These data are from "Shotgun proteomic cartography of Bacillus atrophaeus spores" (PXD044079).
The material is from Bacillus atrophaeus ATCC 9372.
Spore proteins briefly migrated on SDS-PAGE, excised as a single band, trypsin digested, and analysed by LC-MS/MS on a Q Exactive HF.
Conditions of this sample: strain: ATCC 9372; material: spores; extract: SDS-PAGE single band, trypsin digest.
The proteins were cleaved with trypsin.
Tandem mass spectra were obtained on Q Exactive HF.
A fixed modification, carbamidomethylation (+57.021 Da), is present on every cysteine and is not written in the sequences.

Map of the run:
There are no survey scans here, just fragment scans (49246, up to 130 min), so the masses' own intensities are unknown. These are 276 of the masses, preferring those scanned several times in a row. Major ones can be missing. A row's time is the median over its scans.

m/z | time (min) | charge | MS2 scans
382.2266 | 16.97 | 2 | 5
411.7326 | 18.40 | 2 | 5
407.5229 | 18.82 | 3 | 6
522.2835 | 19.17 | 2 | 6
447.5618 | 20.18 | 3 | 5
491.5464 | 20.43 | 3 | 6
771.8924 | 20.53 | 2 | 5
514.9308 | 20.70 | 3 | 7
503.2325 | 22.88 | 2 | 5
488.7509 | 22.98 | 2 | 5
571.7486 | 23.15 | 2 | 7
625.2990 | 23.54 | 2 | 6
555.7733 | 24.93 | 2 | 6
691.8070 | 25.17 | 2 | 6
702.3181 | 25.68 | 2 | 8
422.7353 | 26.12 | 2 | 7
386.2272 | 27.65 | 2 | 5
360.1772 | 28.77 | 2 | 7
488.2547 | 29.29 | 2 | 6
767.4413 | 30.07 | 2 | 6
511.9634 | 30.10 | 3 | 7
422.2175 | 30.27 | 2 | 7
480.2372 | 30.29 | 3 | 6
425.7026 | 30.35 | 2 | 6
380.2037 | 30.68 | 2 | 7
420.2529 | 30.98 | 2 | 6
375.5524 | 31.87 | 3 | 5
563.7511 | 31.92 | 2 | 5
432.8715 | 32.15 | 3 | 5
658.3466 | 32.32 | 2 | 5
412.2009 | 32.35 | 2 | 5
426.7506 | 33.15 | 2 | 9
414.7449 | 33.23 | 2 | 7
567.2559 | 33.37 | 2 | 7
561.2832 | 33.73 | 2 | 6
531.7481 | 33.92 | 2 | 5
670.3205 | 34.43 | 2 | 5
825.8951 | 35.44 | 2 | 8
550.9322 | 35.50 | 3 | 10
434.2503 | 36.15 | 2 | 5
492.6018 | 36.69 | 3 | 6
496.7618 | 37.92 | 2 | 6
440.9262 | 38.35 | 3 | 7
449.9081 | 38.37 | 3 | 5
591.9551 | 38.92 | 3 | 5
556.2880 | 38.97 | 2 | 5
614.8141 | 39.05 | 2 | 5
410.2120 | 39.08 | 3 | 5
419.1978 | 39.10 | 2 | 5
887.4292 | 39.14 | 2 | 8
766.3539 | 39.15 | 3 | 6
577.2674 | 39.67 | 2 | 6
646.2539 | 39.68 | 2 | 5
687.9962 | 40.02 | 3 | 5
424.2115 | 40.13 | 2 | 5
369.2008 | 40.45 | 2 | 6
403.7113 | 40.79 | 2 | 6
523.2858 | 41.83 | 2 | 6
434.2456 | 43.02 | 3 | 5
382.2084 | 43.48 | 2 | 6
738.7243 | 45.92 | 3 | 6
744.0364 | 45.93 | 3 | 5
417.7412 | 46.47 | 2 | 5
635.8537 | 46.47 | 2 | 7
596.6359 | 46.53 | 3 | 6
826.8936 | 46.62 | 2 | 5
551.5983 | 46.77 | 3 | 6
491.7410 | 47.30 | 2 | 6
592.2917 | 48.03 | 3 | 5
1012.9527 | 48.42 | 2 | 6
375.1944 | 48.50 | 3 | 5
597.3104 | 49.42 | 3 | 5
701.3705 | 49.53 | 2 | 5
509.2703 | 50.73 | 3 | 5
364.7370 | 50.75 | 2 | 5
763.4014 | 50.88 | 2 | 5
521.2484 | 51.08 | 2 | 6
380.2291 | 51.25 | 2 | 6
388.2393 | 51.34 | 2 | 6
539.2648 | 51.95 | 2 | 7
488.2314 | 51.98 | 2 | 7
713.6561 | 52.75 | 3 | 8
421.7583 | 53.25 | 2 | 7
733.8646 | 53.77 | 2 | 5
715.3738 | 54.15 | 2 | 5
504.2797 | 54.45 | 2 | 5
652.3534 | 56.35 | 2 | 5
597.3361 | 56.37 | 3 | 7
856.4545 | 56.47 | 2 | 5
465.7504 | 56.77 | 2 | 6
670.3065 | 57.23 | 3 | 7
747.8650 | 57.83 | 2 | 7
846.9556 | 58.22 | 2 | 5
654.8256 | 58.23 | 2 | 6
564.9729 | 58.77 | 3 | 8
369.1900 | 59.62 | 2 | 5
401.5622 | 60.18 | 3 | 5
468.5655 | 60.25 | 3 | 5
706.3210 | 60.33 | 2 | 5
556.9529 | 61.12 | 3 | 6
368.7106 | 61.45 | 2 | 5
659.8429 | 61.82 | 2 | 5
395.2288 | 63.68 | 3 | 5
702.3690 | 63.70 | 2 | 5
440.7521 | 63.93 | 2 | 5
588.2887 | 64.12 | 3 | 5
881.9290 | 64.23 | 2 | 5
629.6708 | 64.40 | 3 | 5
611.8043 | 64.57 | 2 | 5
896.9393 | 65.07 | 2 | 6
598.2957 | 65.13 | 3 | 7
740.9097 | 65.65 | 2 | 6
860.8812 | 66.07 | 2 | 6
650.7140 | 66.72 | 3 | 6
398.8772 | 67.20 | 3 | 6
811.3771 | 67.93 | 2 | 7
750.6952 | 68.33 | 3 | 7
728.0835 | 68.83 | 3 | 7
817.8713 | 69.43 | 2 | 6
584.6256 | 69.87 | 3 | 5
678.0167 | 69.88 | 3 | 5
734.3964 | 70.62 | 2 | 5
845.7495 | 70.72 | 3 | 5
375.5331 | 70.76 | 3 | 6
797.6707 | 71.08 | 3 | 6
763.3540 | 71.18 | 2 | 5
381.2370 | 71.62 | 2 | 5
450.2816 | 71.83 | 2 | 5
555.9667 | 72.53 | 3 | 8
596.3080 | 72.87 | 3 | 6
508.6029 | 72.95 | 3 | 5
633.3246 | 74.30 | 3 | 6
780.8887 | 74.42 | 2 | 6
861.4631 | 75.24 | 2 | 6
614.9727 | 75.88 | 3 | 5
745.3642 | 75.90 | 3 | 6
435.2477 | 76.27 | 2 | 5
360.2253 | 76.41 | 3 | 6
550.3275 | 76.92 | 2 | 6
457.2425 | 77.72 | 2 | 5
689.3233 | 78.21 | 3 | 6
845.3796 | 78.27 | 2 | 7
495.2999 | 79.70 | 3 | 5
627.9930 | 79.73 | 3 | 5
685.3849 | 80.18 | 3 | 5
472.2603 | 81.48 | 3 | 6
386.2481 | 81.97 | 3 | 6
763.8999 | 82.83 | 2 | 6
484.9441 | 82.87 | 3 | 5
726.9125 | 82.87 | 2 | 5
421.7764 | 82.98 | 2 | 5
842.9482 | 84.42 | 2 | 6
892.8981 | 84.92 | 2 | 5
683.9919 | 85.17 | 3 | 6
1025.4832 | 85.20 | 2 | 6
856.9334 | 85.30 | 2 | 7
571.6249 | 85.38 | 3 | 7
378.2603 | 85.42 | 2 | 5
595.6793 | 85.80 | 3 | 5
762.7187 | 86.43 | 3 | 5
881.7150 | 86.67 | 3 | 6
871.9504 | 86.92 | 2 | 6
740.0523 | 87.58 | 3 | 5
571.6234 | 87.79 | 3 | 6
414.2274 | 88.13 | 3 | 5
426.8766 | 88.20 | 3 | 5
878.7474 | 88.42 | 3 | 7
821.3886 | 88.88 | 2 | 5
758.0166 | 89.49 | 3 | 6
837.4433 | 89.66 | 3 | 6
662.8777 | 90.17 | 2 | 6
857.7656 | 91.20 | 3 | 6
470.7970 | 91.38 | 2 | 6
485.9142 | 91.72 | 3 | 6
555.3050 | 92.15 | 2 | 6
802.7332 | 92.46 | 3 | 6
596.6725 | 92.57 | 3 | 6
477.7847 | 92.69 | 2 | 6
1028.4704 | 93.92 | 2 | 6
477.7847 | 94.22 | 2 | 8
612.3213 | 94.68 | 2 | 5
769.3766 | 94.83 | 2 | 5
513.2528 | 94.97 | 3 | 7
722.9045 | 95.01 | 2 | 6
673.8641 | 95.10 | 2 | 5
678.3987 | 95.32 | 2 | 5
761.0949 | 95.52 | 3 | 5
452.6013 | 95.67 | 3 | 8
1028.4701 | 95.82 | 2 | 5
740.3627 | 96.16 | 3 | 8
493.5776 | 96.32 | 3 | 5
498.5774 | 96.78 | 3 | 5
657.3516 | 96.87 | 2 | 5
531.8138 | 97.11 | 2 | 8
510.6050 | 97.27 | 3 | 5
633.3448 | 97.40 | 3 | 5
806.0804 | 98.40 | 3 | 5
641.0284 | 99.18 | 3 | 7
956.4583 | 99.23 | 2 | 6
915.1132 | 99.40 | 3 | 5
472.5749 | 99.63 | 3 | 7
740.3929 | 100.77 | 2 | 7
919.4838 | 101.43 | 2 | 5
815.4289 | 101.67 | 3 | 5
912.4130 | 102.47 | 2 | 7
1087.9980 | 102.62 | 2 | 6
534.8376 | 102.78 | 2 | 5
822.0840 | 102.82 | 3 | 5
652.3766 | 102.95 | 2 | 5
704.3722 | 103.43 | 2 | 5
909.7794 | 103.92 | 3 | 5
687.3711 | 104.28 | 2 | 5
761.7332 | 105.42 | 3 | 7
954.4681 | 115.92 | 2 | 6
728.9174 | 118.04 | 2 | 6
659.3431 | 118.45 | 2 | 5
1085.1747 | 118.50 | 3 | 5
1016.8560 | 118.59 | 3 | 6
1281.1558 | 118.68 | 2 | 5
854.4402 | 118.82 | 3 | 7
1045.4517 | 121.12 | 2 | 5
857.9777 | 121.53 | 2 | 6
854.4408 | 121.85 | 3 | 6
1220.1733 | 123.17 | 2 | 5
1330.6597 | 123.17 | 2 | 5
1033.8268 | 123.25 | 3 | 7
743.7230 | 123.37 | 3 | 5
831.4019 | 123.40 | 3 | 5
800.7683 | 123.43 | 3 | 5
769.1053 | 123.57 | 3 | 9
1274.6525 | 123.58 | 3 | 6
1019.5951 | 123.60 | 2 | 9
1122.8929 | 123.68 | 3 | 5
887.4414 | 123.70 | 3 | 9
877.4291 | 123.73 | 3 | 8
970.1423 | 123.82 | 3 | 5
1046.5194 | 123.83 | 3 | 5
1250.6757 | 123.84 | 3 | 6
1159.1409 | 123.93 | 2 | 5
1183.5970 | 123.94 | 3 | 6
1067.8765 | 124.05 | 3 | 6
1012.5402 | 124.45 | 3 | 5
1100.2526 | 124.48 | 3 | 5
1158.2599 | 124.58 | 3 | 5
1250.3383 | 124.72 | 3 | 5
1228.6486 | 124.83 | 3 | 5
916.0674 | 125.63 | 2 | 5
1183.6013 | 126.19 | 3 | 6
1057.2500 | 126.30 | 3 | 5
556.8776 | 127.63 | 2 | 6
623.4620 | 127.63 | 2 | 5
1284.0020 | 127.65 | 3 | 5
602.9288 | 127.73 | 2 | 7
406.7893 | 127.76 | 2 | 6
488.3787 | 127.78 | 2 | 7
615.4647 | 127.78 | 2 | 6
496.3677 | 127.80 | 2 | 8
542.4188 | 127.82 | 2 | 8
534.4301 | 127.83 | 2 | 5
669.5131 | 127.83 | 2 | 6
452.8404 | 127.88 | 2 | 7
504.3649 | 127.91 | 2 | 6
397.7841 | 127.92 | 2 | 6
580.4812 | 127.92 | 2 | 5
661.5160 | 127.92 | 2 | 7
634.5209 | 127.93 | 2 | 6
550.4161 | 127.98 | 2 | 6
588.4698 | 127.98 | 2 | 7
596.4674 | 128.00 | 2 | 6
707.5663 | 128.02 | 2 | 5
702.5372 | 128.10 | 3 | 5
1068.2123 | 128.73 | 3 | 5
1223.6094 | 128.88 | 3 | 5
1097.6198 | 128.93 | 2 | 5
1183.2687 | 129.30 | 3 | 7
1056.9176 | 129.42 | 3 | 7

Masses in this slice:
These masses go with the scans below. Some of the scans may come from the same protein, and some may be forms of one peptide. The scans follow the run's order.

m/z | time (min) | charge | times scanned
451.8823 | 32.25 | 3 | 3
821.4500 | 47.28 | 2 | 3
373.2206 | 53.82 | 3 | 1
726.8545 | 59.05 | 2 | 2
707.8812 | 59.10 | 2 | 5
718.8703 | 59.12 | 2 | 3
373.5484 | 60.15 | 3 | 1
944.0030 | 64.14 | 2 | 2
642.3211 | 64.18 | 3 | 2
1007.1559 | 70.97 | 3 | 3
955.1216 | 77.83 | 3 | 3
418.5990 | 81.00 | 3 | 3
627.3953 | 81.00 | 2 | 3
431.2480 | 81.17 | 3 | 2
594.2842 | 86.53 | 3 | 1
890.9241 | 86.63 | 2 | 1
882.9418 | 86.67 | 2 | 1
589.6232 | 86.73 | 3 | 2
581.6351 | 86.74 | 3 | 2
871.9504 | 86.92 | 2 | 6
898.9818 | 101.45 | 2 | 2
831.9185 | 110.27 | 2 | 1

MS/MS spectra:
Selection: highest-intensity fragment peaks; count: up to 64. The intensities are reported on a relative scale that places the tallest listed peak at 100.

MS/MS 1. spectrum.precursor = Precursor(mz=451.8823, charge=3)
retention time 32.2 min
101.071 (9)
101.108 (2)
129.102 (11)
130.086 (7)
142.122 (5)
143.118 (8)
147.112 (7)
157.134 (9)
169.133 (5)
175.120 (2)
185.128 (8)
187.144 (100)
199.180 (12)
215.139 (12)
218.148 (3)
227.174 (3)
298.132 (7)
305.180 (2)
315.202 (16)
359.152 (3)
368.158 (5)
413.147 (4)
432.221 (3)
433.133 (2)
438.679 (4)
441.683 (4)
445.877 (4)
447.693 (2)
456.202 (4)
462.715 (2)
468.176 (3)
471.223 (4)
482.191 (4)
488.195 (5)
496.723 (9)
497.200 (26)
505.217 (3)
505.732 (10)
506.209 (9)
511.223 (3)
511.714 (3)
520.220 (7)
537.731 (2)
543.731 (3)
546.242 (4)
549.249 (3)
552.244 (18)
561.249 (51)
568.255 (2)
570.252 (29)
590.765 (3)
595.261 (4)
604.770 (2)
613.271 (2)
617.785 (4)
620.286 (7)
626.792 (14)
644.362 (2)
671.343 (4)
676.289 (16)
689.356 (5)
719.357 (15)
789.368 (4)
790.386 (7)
Annotation: 101.108 is imm. K; 129.102 is y(1)-18; 130.086 is y(1)-17; 147.112 is y(1); 187.144 is a(2); 215.139 is b(2); 218.148 is y(2); 315.202 is y(3); 368.158 is y(6)-18^2; 445.877 is parent-18^3; 456.202 is y(8)^2; 468.176 is y(4); 496.723 is y(9)-18^2; 505.732 is y(9)^2; 520.220 is b(9)^2; 561.249 is y(10)-18^2; 570.252 is y(10)^2; 595.261 is b(11)-18^2; 617.785 is y(11)-18^2; 626.792 is y(11)^2
Peptide matches:
1. TIEVSAERDPAK + a calcium ion in place of two protons (+37.947 Da) (site open)	very likely, 90%
Source protein: Glyceraldehyde-3-phosphate dehydrogenase (BATR1942_14955, A0ABM5M1G9)

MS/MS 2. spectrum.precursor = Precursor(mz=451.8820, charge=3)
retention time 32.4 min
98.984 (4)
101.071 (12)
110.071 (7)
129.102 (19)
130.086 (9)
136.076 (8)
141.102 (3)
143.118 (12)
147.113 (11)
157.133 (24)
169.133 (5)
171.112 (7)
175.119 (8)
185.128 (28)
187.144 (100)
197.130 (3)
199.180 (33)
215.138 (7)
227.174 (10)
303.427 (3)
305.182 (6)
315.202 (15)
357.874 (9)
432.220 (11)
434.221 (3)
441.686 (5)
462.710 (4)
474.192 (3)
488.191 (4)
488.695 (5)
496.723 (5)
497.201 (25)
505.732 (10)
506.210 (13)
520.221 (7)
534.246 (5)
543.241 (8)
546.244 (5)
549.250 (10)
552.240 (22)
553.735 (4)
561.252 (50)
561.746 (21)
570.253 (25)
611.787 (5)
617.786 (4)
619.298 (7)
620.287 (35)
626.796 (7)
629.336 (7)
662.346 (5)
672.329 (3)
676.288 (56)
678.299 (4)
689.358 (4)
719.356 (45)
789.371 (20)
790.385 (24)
Same precursor as scan 1 and at about the same time. A modification may sit on another residue here, which would move the fragments between the two sites. The peaks in common include that scan's b(2), b(9)^2, y(1), y(3), y(9)^2, y(10)^2 and y(11)^2.
Annotation: 129.102 is y(1)-18; 130.086 is y(1)-17; 147.113 is y(1); 187.144 is a(2); 197.130 is b(2)-18; 215.138 is b(2); 315.202 is y(3); 462.710 is b(8)^2; 496.723 is y(9)-18^2; 505.732 is y(9)^2; 520.221 is b(9)^2; 561.252 is y(10)-18^2; 561.746 is y(10)-17^2; 570.253 is y(10)^2; 617.786 is y(11)-18^2; 626.796 is y(11)^2
Peptide matches:
1. TIEVSAERDPAK with a calcium ion in place of two protons (+37.947 Da) (unlocalised)	very likely, 90%
Source protein: Glyceraldehyde-3-phosphate dehydrogenase (BATR1942_14955, A0ABM5M1G9)

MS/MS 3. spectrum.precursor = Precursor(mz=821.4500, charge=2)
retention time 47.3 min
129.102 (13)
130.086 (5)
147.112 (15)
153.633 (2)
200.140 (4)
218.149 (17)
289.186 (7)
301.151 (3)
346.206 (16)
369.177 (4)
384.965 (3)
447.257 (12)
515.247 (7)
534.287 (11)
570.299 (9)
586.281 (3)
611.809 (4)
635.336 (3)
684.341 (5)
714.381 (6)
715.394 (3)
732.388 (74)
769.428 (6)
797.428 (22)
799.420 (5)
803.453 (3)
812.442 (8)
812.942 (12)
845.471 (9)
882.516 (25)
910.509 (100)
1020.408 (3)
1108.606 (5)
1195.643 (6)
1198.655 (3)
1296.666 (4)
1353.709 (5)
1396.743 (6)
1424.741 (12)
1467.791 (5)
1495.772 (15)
Annotation: 129.102 is y(1)-18; 130.086 is y(1)-17; 147.112 is y(1); 200.140 is y(2)-18; 218.149 is y(2); 289.186 is y(3); 301.151 is internal TGAA; 346.206 is y(4); 447.257 is y(5); 515.247 is internal PTSTGA; 534.287 is y(6); 570.299 is b(6); 635.336 is y(7); 684.341 is b(7); 714.381 is y(8)-18; 732.388 is y(8); 769.428 is a(8); 797.428 is b(8); 812.442 is parent-18^2; 812.942 is parent-17^2; 845.471 is y(9); 882.516 is a(9); 910.509 is b(9); 1108.606 is b(11); 1195.643 is b(12); 1353.709 is b(14); 1396.743 is y(15)-18; 1424.741 is b(15); 1467.791 is a(16); 1495.772 is b(16)
Peptide matches:
1. ARAAAENIIPTSTGAAK	near certain, 99%
Source protein: Glyceraldehyde-3-phosphate dehydrogenase (BATR1942_14955, A0ABM5M1G9)

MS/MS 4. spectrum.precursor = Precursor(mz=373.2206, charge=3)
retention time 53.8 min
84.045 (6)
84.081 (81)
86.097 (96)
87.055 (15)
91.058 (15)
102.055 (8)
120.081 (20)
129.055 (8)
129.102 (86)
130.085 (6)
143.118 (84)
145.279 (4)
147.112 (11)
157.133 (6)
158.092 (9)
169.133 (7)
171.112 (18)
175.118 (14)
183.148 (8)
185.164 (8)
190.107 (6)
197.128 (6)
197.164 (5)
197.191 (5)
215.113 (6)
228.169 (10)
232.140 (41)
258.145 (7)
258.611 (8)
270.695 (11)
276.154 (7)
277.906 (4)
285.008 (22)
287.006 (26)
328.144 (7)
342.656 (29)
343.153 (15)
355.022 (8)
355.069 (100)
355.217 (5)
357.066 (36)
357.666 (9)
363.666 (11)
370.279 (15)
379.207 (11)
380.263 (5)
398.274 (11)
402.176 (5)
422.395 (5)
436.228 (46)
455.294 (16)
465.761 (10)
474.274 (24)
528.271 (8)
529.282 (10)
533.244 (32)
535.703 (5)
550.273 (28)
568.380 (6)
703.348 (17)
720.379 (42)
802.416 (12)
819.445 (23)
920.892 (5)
Annotation: 84.081 is imm. K-17; 86.097 is imm. L/I; 87.055 is imm. N; 120.081 is imm. F; 143.118 is a(2); 158.092 is y(1)-17; 171.112 is b(2); 175.118 is y(1); 190.107 is y(3)^2; 215.113 is y(2)-17; 228.169 is internal VK; 232.140 is y(2); 370.279 is a(4); 379.207 is y(3); 380.263 is b(4)-18; 398.274 is b(4); 436.228 is y(4); 455.294 is b(5); 465.761 is y(9)-17^2; 474.274 is y(9)^2; 533.244 is y(5)-17; 550.273 is y(5); 568.380 is b(6); 703.348 is y(7)-17; 720.379 is y(7); 802.416 is y(8)-17; 819.445 is y(8)
Peptide matches:
1. AVKVGINGFGR	near certain, 99%
Source protein: Glyceraldehyde-3-phosphate dehydrogenase (BATR1942_14955, A0ABM5M1G9)

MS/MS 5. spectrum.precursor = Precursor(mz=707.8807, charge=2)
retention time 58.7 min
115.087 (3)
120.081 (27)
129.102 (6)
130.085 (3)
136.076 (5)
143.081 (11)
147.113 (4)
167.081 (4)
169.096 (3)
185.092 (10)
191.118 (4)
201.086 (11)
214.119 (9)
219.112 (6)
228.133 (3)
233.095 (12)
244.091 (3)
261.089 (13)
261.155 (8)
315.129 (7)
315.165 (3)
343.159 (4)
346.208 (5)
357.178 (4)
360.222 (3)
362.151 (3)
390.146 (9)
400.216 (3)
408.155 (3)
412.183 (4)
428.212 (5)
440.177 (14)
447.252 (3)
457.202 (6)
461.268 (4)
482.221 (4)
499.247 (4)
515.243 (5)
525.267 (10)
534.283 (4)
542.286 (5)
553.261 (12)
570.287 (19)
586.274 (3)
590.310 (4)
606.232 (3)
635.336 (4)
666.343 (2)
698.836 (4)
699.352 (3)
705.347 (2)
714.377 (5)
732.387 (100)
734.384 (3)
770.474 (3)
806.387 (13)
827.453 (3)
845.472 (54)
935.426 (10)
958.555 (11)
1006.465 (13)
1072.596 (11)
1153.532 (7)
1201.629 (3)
Against scan 3, this peptide measures about 227.14 Da lighter. The peaks in common include scan 3's y(1), y(4), y(5), y(6), y(7), y(8) and y(9). Shifted by that mass: that scan's b(6) to 343.159 (b(4) here), b(7) to 457.202 (b(5) here), b(8) to 570.287 (b(6) here).
Annotation: 115.087 is a(2); 129.102 is y(1)-18; 130.085 is y(1)-17; 143.081 is b(2); 147.113 is y(1); 201.086 is internal AE; 214.119 is b(3); 228.133 is internal NI; 244.091 is internal EN; 315.129 is internal AEN; 315.165 is a(4); 343.159 is b(4); 346.208 is y(4); 357.178 is internal ENI; 428.212 is internal AENI; 440.177 is b(5)-17; 447.252 is y(5); 457.202 is b(5); 515.243 is internal PTSTGA; 534.283 is y(6); 553.261 is b(6)-17; 570.287 is b(6); 635.336 is y(7); 666.343 is b(7)-17; 714.377 is y(8)-18; 732.387 is y(8); 827.453 is y(9)-18; 845.472 is y(9); 958.555 is y(10); 1072.596 is y(11); 1201.629 is y(12)
Peptide matches:
1. AAAENIIPTSTGAAK	near certain, 99%
Source protein: Glyceraldehyde-3-phosphate dehydrogenase (BATR1942_14955, A0ABM5M1G9)

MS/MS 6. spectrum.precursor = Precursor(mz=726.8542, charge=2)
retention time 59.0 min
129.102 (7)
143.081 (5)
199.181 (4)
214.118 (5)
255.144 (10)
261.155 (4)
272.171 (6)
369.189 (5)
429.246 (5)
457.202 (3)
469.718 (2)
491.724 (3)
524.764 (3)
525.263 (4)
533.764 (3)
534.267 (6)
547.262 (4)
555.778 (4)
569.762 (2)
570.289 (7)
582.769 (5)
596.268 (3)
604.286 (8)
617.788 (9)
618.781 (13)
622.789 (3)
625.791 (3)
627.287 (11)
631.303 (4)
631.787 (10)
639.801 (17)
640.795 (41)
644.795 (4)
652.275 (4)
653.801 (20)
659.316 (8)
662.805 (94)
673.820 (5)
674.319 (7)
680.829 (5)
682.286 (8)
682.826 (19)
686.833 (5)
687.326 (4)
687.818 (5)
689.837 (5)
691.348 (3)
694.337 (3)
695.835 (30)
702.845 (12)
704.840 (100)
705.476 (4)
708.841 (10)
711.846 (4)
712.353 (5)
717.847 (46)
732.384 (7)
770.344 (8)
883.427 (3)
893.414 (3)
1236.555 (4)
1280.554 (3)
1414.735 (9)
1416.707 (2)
Annotation: nothing assigned
Peptide matches: not identified

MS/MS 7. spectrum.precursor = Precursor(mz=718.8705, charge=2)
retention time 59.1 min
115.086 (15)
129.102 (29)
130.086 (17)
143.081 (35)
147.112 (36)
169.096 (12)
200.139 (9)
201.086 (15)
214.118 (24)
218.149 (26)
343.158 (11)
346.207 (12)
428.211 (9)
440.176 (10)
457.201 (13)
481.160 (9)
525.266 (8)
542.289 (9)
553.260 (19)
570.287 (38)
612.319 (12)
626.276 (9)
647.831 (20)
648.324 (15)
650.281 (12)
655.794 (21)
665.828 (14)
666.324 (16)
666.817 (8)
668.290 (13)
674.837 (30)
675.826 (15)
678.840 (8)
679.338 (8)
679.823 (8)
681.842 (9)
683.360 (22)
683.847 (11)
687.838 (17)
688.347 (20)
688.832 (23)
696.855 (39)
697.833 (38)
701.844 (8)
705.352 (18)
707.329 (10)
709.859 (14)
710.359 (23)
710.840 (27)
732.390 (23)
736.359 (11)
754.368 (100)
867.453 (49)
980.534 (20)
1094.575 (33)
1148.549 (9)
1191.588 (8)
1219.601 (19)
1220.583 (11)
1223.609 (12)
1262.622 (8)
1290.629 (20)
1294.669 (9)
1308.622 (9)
Annotation: nothing assigned
Peptide matches: unidentified

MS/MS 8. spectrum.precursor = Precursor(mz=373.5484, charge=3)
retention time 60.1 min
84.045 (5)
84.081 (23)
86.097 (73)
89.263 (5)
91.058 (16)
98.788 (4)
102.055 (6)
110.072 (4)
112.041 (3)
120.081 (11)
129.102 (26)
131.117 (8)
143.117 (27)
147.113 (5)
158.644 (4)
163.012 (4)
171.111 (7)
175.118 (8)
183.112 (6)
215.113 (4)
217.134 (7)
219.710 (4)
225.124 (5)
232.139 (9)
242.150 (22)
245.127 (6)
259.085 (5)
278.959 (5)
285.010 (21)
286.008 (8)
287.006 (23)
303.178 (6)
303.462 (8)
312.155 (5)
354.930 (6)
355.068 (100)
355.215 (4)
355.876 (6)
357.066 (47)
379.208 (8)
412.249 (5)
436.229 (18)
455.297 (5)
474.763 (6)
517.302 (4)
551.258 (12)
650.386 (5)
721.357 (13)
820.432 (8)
Against scan 4, this peptide measures about 0.98 Da heavier. Recurring here: that scan's b(2), b(5), y(1), y(2), y(3) and y(4). Shifted by that mass, divided by the ion's charge: scan 4's y(5) to 551.258, y(7) to 721.357, y(8) to 820.432, y(9)^2 to 474.763.
Annotation: 84.081 is imm. K-17; 86.097 is imm. L/I; 120.081 is imm. F; 143.117 is a(2); 171.111 is b(2); 175.118 is y(1); 215.113 is y(2)-17; 232.139 is y(2); 379.208 is y(3); 436.229 is y(4); 455.297 is b(5); 474.763 is y(9)^2; 551.258 is y(5); 721.357 is y(7); 820.432 is y(8)
Peptide matches:
1. AVKVGIN(deam)GFGR	near certain, 99%
Source protein: Glyceraldehyde-3-phosphate dehydrogenase (BATR1942_14955, A0ABM5M1G9)

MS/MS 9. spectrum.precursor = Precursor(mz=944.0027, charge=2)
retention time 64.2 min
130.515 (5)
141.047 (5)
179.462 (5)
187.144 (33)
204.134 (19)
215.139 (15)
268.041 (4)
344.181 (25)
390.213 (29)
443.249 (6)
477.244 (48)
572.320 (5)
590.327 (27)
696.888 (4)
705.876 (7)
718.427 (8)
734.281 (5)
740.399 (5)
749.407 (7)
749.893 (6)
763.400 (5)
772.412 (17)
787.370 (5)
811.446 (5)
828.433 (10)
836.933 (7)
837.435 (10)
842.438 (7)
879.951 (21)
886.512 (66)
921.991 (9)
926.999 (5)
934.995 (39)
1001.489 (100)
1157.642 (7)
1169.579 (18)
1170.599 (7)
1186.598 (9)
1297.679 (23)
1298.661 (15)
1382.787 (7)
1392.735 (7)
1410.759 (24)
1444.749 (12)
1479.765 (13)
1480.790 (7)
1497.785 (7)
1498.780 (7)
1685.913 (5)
Compared with scan 1, this peptide measures about 533.37 Da heavier. The peaks in common include scan 1's b(2). Shifted by that mass, divided by the ion's charge: that scan's y(9)^2 to 772.412 (y(14)^2 here), y(10)^2 to 836.933 (y(15)^2 here).
Annotation: 187.144 is a(2); 204.134 is y(2); 215.139 is b(2); 344.181 is b(3); 390.213 is y(3); 443.249 is b(4); 477.244 is y(4); 572.320 is y(5)-18; 590.327 is y(5); 705.876 is b(13)^2; 718.427 is y(6); 740.399 is b(14)-18^2; 749.407 is b(14)^2; 763.400 is y(14)-18^2; 772.412 is y(14)^2; 836.933 is y(15)^2; 837.435 is y(15)^2 iso1; 842.438 is b(15)^2; 886.512 is y(8); 934.995 is parent-18^2; 1001.489 is b(9); 1157.642 is y(10); 1169.579 is b(11); 1297.679 is b(12); 1392.735 is b(13)-18; 1410.759 is b(13); 1444.749 is y(13); 1479.765 is b(14)-18; 1497.785 is b(14); 1498.780 is b(14) iso1
Peptide matches:
1. TIEVSAERDPAKLSWGK	near certain, 99%
Source protein: Glyceraldehyde-3-phosphate dehydrogenase (BATR1942_14955, A0ABM5M1G9)

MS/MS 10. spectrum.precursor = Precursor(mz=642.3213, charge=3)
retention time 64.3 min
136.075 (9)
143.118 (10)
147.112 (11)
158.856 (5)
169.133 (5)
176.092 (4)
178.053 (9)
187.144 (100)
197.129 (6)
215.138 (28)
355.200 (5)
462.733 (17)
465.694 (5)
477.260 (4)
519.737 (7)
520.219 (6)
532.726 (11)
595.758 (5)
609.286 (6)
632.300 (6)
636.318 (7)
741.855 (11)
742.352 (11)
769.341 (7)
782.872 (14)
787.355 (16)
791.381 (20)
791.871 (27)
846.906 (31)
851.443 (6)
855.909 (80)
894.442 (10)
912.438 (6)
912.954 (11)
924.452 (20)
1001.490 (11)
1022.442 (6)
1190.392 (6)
Annotation: nothing assigned
Peptide matches: none found

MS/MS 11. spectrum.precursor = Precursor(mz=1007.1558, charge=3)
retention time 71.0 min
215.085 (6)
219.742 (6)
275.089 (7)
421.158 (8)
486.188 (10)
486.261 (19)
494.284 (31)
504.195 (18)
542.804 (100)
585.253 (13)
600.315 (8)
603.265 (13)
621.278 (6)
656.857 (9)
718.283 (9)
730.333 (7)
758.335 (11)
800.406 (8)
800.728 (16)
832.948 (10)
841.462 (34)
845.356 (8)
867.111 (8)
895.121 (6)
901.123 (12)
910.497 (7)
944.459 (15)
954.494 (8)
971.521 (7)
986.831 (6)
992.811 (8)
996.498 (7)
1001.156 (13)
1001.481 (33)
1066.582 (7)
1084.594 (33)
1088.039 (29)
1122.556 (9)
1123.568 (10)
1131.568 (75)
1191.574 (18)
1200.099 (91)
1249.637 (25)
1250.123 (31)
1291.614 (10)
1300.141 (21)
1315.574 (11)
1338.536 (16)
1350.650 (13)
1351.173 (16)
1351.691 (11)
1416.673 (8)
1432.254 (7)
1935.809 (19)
Annotation: 421.158 is b(4); 486.261 is y(7)^2; 494.284 is y(3); 504.195 is b(5)-18; 542.804 is y(8)^2; 600.315 is y(9)^2; 603.265 is b(6)-18; 621.278 is b(6); 656.857 is y(10)^2; 730.333 is a(7); 758.335 is b(7); 832.948 is y(13)-17^2; 841.462 is y(13)^2; 845.356 is b(8); 954.494 is y(7)-17; 971.521 is y(7); 1001.156 is parent-18^3; 1001.481 is parent-17^3; 1066.582 is y(8)-18; 1084.594 is y(8); 1088.039 is y(17)^2; 1122.556 is y(18)-18^2; 1131.568 is y(18)^2; 1191.574 is y(19)-17^2; 1200.099 is y(19)^2; 1249.637 is y(20)^2; 1300.141 is y(21)^2; 1338.536 is b(12)
Peptide matches:
1. GMMTTVHSYTNDQQILDLPHKDYRR	very likely, 90%
Source protein: Glyceraldehyde-3-phosphate dehydrogenase (BATR1942_14955, A0ABM5M1G9)

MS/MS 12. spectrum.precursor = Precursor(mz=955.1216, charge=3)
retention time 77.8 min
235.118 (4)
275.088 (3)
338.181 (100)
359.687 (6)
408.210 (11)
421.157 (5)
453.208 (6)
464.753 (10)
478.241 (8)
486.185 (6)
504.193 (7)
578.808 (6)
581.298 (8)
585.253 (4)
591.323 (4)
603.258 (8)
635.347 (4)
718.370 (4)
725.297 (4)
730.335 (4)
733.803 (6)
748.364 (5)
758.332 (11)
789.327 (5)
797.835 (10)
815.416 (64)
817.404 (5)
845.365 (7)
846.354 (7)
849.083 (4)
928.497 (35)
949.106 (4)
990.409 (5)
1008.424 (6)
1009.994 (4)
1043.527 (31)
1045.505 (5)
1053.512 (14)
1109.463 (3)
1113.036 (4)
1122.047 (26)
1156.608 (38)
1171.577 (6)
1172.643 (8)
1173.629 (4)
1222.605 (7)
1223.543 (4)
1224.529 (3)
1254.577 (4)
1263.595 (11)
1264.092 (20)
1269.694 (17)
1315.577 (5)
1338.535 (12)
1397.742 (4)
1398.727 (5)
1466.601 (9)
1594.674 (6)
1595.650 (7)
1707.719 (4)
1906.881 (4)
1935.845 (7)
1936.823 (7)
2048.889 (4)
Against scan 11, this peptide measures about 156.10 Da lighter. The peaks in common include scan 11's b(4), b(7), b(8) and b(12). Shifted by that mass, divided by the ion's charge: scan 11's y(3) to 338.181 (y(2) here), y(7) to 815.416 (y(6) here), y(7)^2 to 408.210 (y(6)^2 here), y(8) to 928.497 (y(7) here), y(8)^2 to 464.753 (y(7)^2 here).
Annotation: 235.118 is internal PH; 338.181 is y(2); 359.687 is y(5)^2; 408.210 is y(6)^2; 421.157 is b(4); 453.208 is y(3); 464.753 is y(7)^2; 478.241 is internal PHKD; 504.193 is b(5)-18; 578.808 is y(9)^2; 581.298 is y(4); 603.258 is b(6)-18; 635.347 is y(10)^2; 718.370 is y(5); 725.297 is b(13)-17^2; 730.335 is a(7); 733.803 is b(13)^2; 758.332 is b(7); 789.327 is b(14)-17^2; 797.835 is b(14)^2; 815.416 is y(6); 845.365 is b(8); 928.497 is y(7); 949.106 is parent-18^3; 990.409 is b(9)-18; 1008.424 is b(9); 1009.994 is y(16)^2; 1043.527 is y(8); 1053.512 is y(17)^2; 1109.463 is b(10); 1113.036 is y(18)-18^2; 1122.047 is y(18)^2; 1156.608 is y(9); 1171.577 is y(19)^2; 1254.577 is b(22)-18^2; 1263.595 is b(22)^2; 1264.092 is b(22)^2 iso1; 1269.694 is y(10); 1338.535 is b(12); 1397.742 is y(11); 1466.601 is b(13); 1594.674 is b(14); 1707.719 is b(15); 1935.845 is b(17)
Peptide matches:
1. GMMTTVHSYTNDQQILDLPHKDYR	near certain, 99%
Source protein: Glyceraldehyde-3-phosphate dehydrogenase (BATR1942_14955, A0ABM5M1G9)

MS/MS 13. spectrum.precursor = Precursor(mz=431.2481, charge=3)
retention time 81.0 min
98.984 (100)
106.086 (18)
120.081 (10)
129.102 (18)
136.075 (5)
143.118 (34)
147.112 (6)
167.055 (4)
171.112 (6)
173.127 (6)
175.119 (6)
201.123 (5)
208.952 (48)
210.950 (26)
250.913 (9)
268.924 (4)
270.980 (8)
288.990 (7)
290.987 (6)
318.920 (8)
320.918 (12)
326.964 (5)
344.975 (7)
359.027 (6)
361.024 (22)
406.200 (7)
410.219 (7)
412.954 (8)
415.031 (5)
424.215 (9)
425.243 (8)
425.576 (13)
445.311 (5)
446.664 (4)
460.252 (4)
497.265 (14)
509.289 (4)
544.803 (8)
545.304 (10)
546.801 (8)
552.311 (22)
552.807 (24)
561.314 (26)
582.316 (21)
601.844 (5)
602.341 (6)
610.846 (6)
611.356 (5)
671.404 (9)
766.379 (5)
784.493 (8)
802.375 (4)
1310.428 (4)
Annotation: nothing assigned
Peptide matches: none found

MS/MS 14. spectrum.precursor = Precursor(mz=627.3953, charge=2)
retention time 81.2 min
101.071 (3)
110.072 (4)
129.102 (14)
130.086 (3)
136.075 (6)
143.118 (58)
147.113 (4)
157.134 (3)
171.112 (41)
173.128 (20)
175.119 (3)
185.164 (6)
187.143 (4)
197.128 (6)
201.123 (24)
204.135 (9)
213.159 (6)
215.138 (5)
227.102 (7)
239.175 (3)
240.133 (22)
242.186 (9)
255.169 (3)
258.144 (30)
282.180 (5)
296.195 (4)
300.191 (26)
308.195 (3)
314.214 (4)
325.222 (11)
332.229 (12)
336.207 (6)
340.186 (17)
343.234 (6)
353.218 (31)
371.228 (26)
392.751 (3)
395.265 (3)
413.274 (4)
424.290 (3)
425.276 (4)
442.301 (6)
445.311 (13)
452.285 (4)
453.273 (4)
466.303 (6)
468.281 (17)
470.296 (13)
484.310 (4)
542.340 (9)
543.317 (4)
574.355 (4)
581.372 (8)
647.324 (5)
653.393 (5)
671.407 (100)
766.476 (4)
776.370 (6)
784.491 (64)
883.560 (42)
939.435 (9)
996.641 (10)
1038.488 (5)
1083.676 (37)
Annotation: 129.102 is y(1)-18; 130.086 is y(1)-17; 143.118 is a(2); 147.113 is y(1); 171.112 is b(2); 173.128 is internal SL-28; 185.164 is internal LV-28; 201.123 is internal SL; 204.135 is y(2); 213.159 is internal LV; 227.102 is internal PE; 240.133 is b(3)-18; 242.186 is internal LK; 258.144 is b(3); 282.180 is internal VSL-18; 300.191 is internal VSL; 332.229 is y(3); 336.207 is y(6)^2; 340.186 is internal LPE; 343.234 is a(4); 353.218 is b(4)-18; 371.228 is b(4); 392.751 is y(7)^2; 413.274 is internal SLVL; 442.301 is a(5); 445.311 is y(4); 452.285 is b(5)-18; 453.273 is internal LPEL; 468.281 is internal PELK; 470.296 is b(5); 542.340 is y(10)^2; 574.355 is y(5); 653.393 is y(6)-18; 671.407 is y(6); 766.476 is y(7)-18; 784.491 is y(7); 883.560 is y(8); 996.641 is y(9); 1083.676 is y(10)
Peptide matches:
1. AVSLVLPELKGK	near certain, 99%
Source protein: Glyceraldehyde-3-phosphate dehydrogenase (BATR1942_14955, A0ABM5M1G9)

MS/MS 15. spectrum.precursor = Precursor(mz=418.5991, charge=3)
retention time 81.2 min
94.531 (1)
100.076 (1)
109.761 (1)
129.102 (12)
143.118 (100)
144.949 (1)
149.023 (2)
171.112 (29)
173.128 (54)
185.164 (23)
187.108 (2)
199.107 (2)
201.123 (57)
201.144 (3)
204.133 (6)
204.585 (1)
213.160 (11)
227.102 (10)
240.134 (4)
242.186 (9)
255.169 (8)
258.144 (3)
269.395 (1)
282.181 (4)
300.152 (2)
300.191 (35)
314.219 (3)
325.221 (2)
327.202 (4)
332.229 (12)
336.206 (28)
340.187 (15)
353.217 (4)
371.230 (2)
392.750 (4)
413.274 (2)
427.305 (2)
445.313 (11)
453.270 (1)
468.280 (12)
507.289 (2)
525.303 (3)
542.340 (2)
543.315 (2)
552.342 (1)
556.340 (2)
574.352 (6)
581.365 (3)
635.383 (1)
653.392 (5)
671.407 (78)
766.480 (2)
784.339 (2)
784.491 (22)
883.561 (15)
The same neutral mass as scan 14, at another charge and at about the same time. Recurring here: that scan's y(4), y(5), y(6), y(6)^2, y(7), y(7)^2, y(8) and y(10)^2.
Annotation: 129.102 is y(1)-18; 143.118 is a(2); 171.112 is b(2); 173.128 is internal SL-28; 185.164 is internal LV-28; 187.108 is y(2)-17; 199.107 is internal PE-28; 201.123 is internal SL; 204.133 is y(2); 213.160 is internal LV; 227.102 is internal PE; 240.134 is b(3)-18; 242.186 is internal LK; 258.144 is b(3); 282.181 is internal VSL-18; 300.191 is internal VSL; 314.219 is y(3)-18; 327.202 is y(6)-18^2; 332.229 is y(3); 336.206 is y(6)^2; 340.187 is internal LPE; 353.217 is b(4)-18; 371.230 is b(4); 392.750 is y(7)^2; 413.274 is internal SLVL; 427.305 is y(4)-18; 445.313 is y(4); 453.270 is internal LPEL; 468.280 is internal PELK; 525.303 is internal PELKG; 542.340 is y(10)^2; 556.340 is y(5)-18; 574.352 is y(5); 653.392 is y(6)-18; 671.407 is y(6); 766.480 is y(7)-18; 784.491 is y(7); 883.561 is y(8)
Peptide matches:
1. AVSLVLPELKGK	near certain, 99%
Source protein: Glyceraldehyde-3-phosphate dehydrogenase (BATR1942_14955, A0ABM5M1G9)

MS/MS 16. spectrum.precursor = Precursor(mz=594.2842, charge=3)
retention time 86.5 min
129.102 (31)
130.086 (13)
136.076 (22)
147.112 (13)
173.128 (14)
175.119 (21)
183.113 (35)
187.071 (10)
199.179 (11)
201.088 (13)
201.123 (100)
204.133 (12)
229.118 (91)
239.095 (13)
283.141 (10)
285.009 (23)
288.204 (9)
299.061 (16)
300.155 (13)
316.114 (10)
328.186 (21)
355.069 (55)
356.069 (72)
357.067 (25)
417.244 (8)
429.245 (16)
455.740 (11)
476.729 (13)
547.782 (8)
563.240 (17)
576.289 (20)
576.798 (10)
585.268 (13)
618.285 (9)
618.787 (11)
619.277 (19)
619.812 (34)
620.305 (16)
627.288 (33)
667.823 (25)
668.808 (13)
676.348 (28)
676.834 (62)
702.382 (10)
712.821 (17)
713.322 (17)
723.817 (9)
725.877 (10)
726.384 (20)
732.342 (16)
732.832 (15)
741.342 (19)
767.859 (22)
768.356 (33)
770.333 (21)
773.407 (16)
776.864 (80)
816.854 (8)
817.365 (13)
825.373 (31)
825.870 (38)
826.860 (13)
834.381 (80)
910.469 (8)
Annotation: 129.102 is y(1)-18; 130.086 is y(1)-17; 147.112 is y(1); 187.071 is internal DA; 201.088 is internal AE; 201.123 is a(2); 204.133 is y(2); 229.118 is b(2); 300.155 is b(3); 316.114 is internal DAE; 417.244 is y(4); 429.245 is y(8)^2; 618.285 is y(12)-18^2; 618.787 is y(12)-18^2 iso1; 627.288 is y(12)^2; 667.823 is y(13)-18^2; 732.342 is y(14)-18^2; 732.832 is y(14)-17^2; 741.342 is y(14)^2; 767.859 is y(15)-18^2; 768.356 is y(15)-17^2; 776.864 is y(15)^2; 825.373 is y(16)-18^2; 825.870 is y(16)-17^2; 834.381 is y(16)^2
Peptide matches:
1. LDAEVSVDGNNLVVNGK with a calcium ion in place of two protons (+37.947 Da); the site is not settled	very likely, 90%
Source protein: Glyceraldehyde-3-phosphate dehydrogenase (BATR1942_14955, A0ABM5M1G9)

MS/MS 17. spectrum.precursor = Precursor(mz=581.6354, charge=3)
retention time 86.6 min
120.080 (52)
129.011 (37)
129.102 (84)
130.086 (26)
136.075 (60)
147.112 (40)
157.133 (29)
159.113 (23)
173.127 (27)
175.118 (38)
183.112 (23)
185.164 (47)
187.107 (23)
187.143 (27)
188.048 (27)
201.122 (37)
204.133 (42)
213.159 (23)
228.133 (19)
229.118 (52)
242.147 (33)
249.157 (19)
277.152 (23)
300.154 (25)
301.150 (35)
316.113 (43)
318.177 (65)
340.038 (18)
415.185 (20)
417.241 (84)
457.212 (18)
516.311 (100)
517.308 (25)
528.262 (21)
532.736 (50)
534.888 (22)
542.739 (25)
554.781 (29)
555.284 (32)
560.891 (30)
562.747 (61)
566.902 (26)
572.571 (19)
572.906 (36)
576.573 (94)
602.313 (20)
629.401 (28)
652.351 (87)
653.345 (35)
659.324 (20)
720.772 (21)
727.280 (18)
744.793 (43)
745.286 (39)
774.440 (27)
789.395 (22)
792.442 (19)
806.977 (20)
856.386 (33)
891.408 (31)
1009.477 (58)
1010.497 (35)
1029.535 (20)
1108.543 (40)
Compared with scan 16, the neutral mass is about 37.95 Da lighter. Recurring here: scan 16's b(2), b(3), y(1), y(2) and y(4).
Annotation: 129.102 is y(1)-18; 130.086 is y(1)-17; 147.112 is y(1); 187.107 is y(2)-17; 201.122 is a(2); 204.133 is y(2); 229.118 is b(2); 300.154 is b(3); 301.150 is y(3)-17; 316.113 is internal DAE; 318.177 is y(3); 417.241 is y(4); 516.311 is y(5); 528.262 is b(5); 629.401 is y(6); 1029.535 is y(10)
Peptide matches:
1. LDAEVSVDGNNLVVNGK	near certain, 99%
Source protein: Glyceraldehyde-3-phosphate dehydrogenase (BATR1942_14955, A0ABM5M1G9)

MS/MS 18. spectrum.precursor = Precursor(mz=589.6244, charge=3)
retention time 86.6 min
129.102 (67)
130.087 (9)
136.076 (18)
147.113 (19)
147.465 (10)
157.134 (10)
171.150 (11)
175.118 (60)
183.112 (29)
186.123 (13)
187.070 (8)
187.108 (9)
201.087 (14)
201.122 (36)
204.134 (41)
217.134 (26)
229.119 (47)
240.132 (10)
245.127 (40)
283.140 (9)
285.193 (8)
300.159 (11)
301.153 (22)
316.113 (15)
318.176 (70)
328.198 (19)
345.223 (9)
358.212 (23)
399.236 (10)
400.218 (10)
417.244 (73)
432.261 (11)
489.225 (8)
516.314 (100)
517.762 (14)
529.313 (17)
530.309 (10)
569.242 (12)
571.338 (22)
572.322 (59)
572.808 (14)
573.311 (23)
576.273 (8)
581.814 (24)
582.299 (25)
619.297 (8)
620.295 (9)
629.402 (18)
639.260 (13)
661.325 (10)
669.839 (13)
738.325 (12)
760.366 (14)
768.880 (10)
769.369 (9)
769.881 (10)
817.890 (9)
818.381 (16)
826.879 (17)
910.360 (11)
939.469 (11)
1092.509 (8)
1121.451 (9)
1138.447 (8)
Annotation: nothing assigned
Peptide matches: unassigned

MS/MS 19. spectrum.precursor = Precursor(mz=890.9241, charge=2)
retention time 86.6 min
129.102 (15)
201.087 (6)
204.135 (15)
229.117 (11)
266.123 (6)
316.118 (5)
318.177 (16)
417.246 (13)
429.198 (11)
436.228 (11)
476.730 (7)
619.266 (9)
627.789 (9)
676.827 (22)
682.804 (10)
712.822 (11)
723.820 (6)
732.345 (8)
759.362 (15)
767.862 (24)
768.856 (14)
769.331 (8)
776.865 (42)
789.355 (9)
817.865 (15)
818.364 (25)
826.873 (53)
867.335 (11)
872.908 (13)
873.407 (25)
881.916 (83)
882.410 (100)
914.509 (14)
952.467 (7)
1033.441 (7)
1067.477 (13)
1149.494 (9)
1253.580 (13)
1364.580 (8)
Same neutral mass as scan 16, at another charge and at about the same time. Shared peaks include scan 16's b(2), y(2), y(4) and y(15)^2.
Annotation: 129.102 is y(1)-18; 201.087 is internal AE; 204.135 is y(2); 229.117 is b(2); 318.177 is y(3); 417.246 is y(4); 429.198 is b(4); 676.827 is y(13)^2; 732.345 is y(14)-18^2; 767.862 is y(15)-18^2; 776.865 is y(15)^2; 867.335 is b(8); 881.916 is parent-18^2; 882.410 is parent-17^2; 914.509 is y(9); 1067.477 is y(10); 1253.580 is y(12)
Peptide matches:
1. LDAEVSVDGNNLVVNGK with a calcium ion in place of two protons (+37.947 Da) (unlocalised)	very likely, 90%
Source protein: Glyceraldehyde-3-phosphate dehydrogenase (BATR1942_14955, A0ABM5M1G9)

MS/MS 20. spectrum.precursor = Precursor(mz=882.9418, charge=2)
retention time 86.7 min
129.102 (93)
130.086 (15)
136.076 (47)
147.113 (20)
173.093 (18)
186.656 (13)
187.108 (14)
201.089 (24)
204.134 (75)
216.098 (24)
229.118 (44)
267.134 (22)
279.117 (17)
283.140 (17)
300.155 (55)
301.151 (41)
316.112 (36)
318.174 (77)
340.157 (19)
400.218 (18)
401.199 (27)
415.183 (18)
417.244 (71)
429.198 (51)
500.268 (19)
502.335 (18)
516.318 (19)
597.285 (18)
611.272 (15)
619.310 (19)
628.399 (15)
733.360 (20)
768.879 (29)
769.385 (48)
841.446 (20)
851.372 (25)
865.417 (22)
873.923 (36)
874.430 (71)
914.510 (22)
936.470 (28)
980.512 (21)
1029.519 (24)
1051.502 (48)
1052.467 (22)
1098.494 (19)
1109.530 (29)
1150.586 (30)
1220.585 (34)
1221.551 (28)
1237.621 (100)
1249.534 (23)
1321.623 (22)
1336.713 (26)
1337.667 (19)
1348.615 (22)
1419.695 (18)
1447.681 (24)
Against scan 17, the neutral mass is about 21.98 Da heavier. The peaks in common include that scan's b(2), b(3), y(1), y(2), y(3), y(4) and y(5). Moved by the same mass: that scan's y(10) to 1051.502.
Annotation: 129.102 is y(1)-18; 130.086 is y(1)-17; 147.113 is y(1); 173.093 is internal AE-28; 187.108 is y(2)-17; 201.089 is internal AE; 204.134 is y(2); 229.118 is b(2); 300.155 is b(3); 301.151 is y(3)-17; 316.112 is internal DAE; 318.174 is y(3); 400.218 is y(4)-17; 401.199 is a(4); 415.183 is internal DAEV; 417.244 is y(4); 429.198 is b(4); 516.318 is y(5); 597.285 is b(6)-18; 619.310 is y(12)^2; 733.360 is y(14)^2; 768.879 is y(15)^2; 769.385 is y(15)^2 iso1; 851.372 is b(8); 873.923 is parent-18^2; 874.430 is parent-17^2; 914.510 is y(9); 1051.502 is y(10); 1150.586 is y(11); 1220.585 is y(12)-17; 1237.621 is y(12); 1348.615 is b(13); 1447.681 is b(14)
Peptide matches:
1. LDAEVSVDGNNLVVNGK with a sodium ion in place of a proton (+21.982 Da) (unlocalised)	very likely, 90%
Source protein: Glyceraldehyde-3-phosphate dehydrogenase (BATR1942_14955, A0ABM5M1G9)

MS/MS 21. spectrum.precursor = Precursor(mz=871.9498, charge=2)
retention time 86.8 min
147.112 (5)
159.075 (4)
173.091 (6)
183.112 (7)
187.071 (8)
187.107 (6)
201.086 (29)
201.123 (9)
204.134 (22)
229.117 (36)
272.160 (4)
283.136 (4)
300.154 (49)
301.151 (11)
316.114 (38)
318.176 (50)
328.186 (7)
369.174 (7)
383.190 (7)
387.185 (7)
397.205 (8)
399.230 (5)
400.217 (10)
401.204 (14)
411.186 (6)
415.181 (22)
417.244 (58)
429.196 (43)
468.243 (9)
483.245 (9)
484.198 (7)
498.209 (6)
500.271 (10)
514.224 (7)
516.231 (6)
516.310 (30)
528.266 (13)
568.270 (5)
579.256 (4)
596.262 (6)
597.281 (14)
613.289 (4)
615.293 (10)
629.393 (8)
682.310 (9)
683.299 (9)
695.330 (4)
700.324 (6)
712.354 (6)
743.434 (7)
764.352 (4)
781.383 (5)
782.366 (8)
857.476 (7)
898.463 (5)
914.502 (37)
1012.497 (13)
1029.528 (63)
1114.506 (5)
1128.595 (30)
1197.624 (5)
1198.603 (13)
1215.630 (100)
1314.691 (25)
The same neutral mass as scan 17, at another charge and at about the same time. Recurring here: that scan's b(5), y(1), y(2), y(3), y(4), y(5), y(6) and y(10).
Annotation: 147.112 is y(1); 159.075 is internal DA-28; 173.091 is internal AE-28; 187.071 is internal DA; 187.107 is y(2)-17; 201.086 is internal AE; 201.123 is a(2); 204.134 is y(2); 229.117 is b(2); 272.160 is a(3); 300.154 is b(3); 301.151 is y(3)-17; 316.114 is internal DAE; 318.176 is y(3); 387.185 is internal AEVS; 400.217 is y(4)-17; 401.204 is a(4); 411.186 is b(4)-18; 415.181 is internal DAEV; 417.244 is y(4); 429.196 is b(4); 500.271 is a(5); 516.310 is y(5); 528.266 is b(5); 597.281 is b(6)-18; 615.293 is b(6); 629.393 is y(6); 743.434 is y(7); 857.476 is y(8); 914.502 is y(9); 1012.497 is y(10)-17; 1029.528 is y(10); 1114.506 is b(11); 1128.595 is y(11); 1197.624 is y(12)-18; 1198.603 is y(12)-17; 1215.630 is y(12); 1314.691 is y(13)
Peptide matches:
1. LDAEVSVDGNNLVVNGK	near certain, 99%
Source protein: Glyceraldehyde-3-phosphate dehydrogenase (BATR1942_14955, A0ABM5M1G9)

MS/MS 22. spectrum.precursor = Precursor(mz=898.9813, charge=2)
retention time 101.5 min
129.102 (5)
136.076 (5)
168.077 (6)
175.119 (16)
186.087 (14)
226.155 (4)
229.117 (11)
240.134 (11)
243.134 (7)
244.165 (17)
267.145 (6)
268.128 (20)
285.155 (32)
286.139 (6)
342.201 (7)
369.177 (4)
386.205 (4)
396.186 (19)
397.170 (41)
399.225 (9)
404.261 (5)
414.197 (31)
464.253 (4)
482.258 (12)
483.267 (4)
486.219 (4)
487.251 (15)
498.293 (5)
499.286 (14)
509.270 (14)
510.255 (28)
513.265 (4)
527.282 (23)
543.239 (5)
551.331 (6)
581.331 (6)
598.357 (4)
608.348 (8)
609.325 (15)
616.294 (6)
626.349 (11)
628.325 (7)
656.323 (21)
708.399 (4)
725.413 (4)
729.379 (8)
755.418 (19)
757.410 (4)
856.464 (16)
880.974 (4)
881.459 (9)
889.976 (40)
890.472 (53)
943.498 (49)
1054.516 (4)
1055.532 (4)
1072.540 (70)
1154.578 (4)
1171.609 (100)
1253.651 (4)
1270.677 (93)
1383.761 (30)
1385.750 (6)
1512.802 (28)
Annotation: 168.077 is b(2)-18; 175.119 is y(1); 186.087 is b(2); 229.117 is internal VE; 243.134 is internal EI; 267.145 is b(3)-18; 268.128 is b(3)-17; 285.155 is b(3); 286.139 is internal GVE; 342.201 is internal VEI; 386.205 is a(4); 396.186 is b(4)-18; 397.170 is b(4)-17; 399.225 is internal GVEI; 404.261 is y(3); 414.197 is b(4); 499.286 is a(5); 509.270 is b(5)-18; 510.255 is b(5)-17; 527.282 is b(5); 551.331 is y(4); 598.357 is a(6); 609.325 is b(6)-17; 626.349 is b(6); 725.413 is b(7); 755.418 is y(6); 856.464 is y(7); 889.976 is parent-18^2; 890.472 is parent-17^2; 943.498 is y(8); 1072.540 is y(9); 1154.578 is y(10)-17; 1171.609 is y(10); 1253.651 is y(11)-17; 1270.677 is y(11); 1383.761 is y(12); 1512.802 is y(13)
Peptide matches:
1. QGVEIVVESTGFFTKR	near certain, 99%
Source protein: Glyceraldehyde-3-phosphate dehydrogenase (BATR1942_14955, A0ABM5M1G9)

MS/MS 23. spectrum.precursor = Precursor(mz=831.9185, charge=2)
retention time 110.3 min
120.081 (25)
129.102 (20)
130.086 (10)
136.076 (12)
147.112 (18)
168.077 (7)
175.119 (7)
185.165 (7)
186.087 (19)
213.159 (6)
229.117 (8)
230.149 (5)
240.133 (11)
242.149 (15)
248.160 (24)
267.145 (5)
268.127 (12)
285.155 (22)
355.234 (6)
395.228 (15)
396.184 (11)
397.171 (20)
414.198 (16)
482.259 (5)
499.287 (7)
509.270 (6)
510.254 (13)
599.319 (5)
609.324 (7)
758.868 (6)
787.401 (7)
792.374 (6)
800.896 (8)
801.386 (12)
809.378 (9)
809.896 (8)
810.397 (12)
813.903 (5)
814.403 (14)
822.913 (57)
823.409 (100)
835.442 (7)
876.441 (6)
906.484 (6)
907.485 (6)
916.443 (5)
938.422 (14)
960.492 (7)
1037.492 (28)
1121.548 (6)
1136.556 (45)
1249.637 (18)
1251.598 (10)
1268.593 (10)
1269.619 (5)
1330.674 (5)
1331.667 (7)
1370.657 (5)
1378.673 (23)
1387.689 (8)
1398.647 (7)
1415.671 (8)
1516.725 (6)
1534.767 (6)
Against scan 22, the neutral mass is about 134.13 Da lighter. Shared peaks include that scan's b(2), b(3) and b(4). Moved by the same mass: scan 22's y(9) to 938.422 (y(8) here), y(10) to 1037.492 (y(9) here), y(11) to 1136.556 (y(10) here), y(12) to 1249.637 (y(11) here), y(13) to 1378.673 (y(12) here).
Annotation: 120.081 is imm. F; 129.102 is y(1)-18; 130.086 is y(1)-17; 147.112 is y(1); 168.077 is b(2)-18; 185.165 is internal IV-28; 186.087 is b(2); 213.159 is internal IV; 229.117 is internal VE; 230.149 is y(2)-18; 248.160 is y(2); 267.145 is b(3)-18; 268.127 is b(3)-17; 285.155 is b(3); 395.228 is y(3); 396.184 is b(4)-18; 397.171 is b(4)-17; 414.198 is b(4); 509.270 is b(5)-18; 510.254 is b(5)-17; 599.319 is y(5); 609.324 is b(6)-17; 787.401 is y(7); 822.913 is parent-18^2; 823.409 is parent-17^2; 876.441 is b(8); 938.422 is y(8); 1037.492 is y(9); 1121.548 is b(11); 1136.556 is y(10); 1249.637 is y(11); 1378.673 is y(12); 1387.689 is a(13); 1398.647 is b(13)-17; 1415.671 is b(13); 1516.725 is b(14); 1534.767 is y(14)
Peptide matches:
1. QGVEIVVESTGFFTK with a sodium ion in place of a proton (+21.982 Da) (unlocalised)	very likely, 90%
Source protein: Glyceraldehyde-3-phosphate dehydrogenase (BATR1942_14955, A0ABM5M1G9)

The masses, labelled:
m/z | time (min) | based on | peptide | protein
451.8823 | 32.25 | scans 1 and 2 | TIEVSAERDPAK plus a calcium ion in place of two protons (+37.947 Da), site not determined | Glyceraldehyde-3-phosphate dehydrogenase (A0ABM5M1G9)
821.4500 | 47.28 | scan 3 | ARAAAENIIPTSTGAAK | Glyceraldehyde-3-phosphate dehydrogenase (A0ABM5M1G9)
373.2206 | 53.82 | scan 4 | AVKVGINGFGR | Glyceraldehyde-3-phosphate dehydrogenase (A0ABM5M1G9)
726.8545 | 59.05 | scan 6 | unknown | -
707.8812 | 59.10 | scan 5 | AAAENIIPTSTGAAK | Glyceraldehyde-3-phosphate dehydrogenase (A0ABM5M1G9)
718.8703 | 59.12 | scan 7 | unknown | -
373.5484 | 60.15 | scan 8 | AVKVGIN(deam)GFGR | Glyceraldehyde-3-phosphate dehydrogenase (A0ABM5M1G9)
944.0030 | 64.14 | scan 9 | TIEVSAERDPAKLSWGK | Glyceraldehyde-3-phosphate dehydrogenase (A0ABM5M1G9)
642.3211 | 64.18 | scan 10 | unknown | -
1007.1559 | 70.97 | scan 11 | GMMTTVHSYTNDQQILDLPHKDYRR | Glyceraldehyde-3-phosphate dehydrogenase (A0ABM5M1G9)
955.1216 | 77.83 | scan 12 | GMMTTVHSYTNDQQILDLPHKDYR | Glyceraldehyde-3-phosphate dehydrogenase (A0ABM5M1G9)
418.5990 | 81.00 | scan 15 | AVSLVLPELKGK | Glyceraldehyde-3-phosphate dehydrogenase (A0ABM5M1G9)
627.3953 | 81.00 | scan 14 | AVSLVLPELKGK | Glyceraldehyde-3-phosphate dehydrogenase (A0ABM5M1G9)
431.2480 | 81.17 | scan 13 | unknown | -
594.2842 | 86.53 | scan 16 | LDAEVSVDGNNLVVNGK with a calcium ion in place of two protons (+37.947 Da) (unlocalised) | Glyceraldehyde-3-phosphate dehydrogenase (A0ABM5M1G9)
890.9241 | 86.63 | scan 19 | LDAEVSVDGNNLVVNGK + a calcium ion in place of two protons (+37.947 Da) (site open) | Glyceraldehyde-3-phosphate dehydrogenase (A0ABM5M1G9)
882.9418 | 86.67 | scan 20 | LDAEVSVDGNNLVVNGK plus a sodium ion in place of a proton (+21.982 Da), site not determined | Glyceraldehyde-3-phosphate dehydrogenase (A0ABM5M1G9)
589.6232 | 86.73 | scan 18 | unknown | -
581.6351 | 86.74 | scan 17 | LDAEVSVDGNNLVVNGK | Glyceraldehyde-3-phosphate dehydrogenase (A0ABM5M1G9)
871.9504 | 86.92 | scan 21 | LDAEVSVDGNNLVVNGK | Glyceraldehyde-3-phosphate dehydrogenase (A0ABM5M1G9)
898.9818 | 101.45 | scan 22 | QGVEIVVESTGFFTKR | Glyceraldehyde-3-phosphate dehydrogenase (A0ABM5M1G9)
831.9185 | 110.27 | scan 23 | QGVEIVVESTGFFTK and a sodium ion in place of a proton (+21.982 Da), position not fixed by the fragments | Glyceraldehyde-3-phosphate dehydrogenase (A0ABM5M1G9)

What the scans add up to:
- Scans 1, 2, 3, 4, 5, 8, 9, 11, 12, 14, 15, 16, 17, 19, 20, 21, 22 and 23: 11 peptides of Glyceraldehyde-3-phosphate dehydrogenase (BATR1942_14955, A0ABM5M1G9). These scans cover residues 2-12, 54-103 and 173-226 of its 335 residues.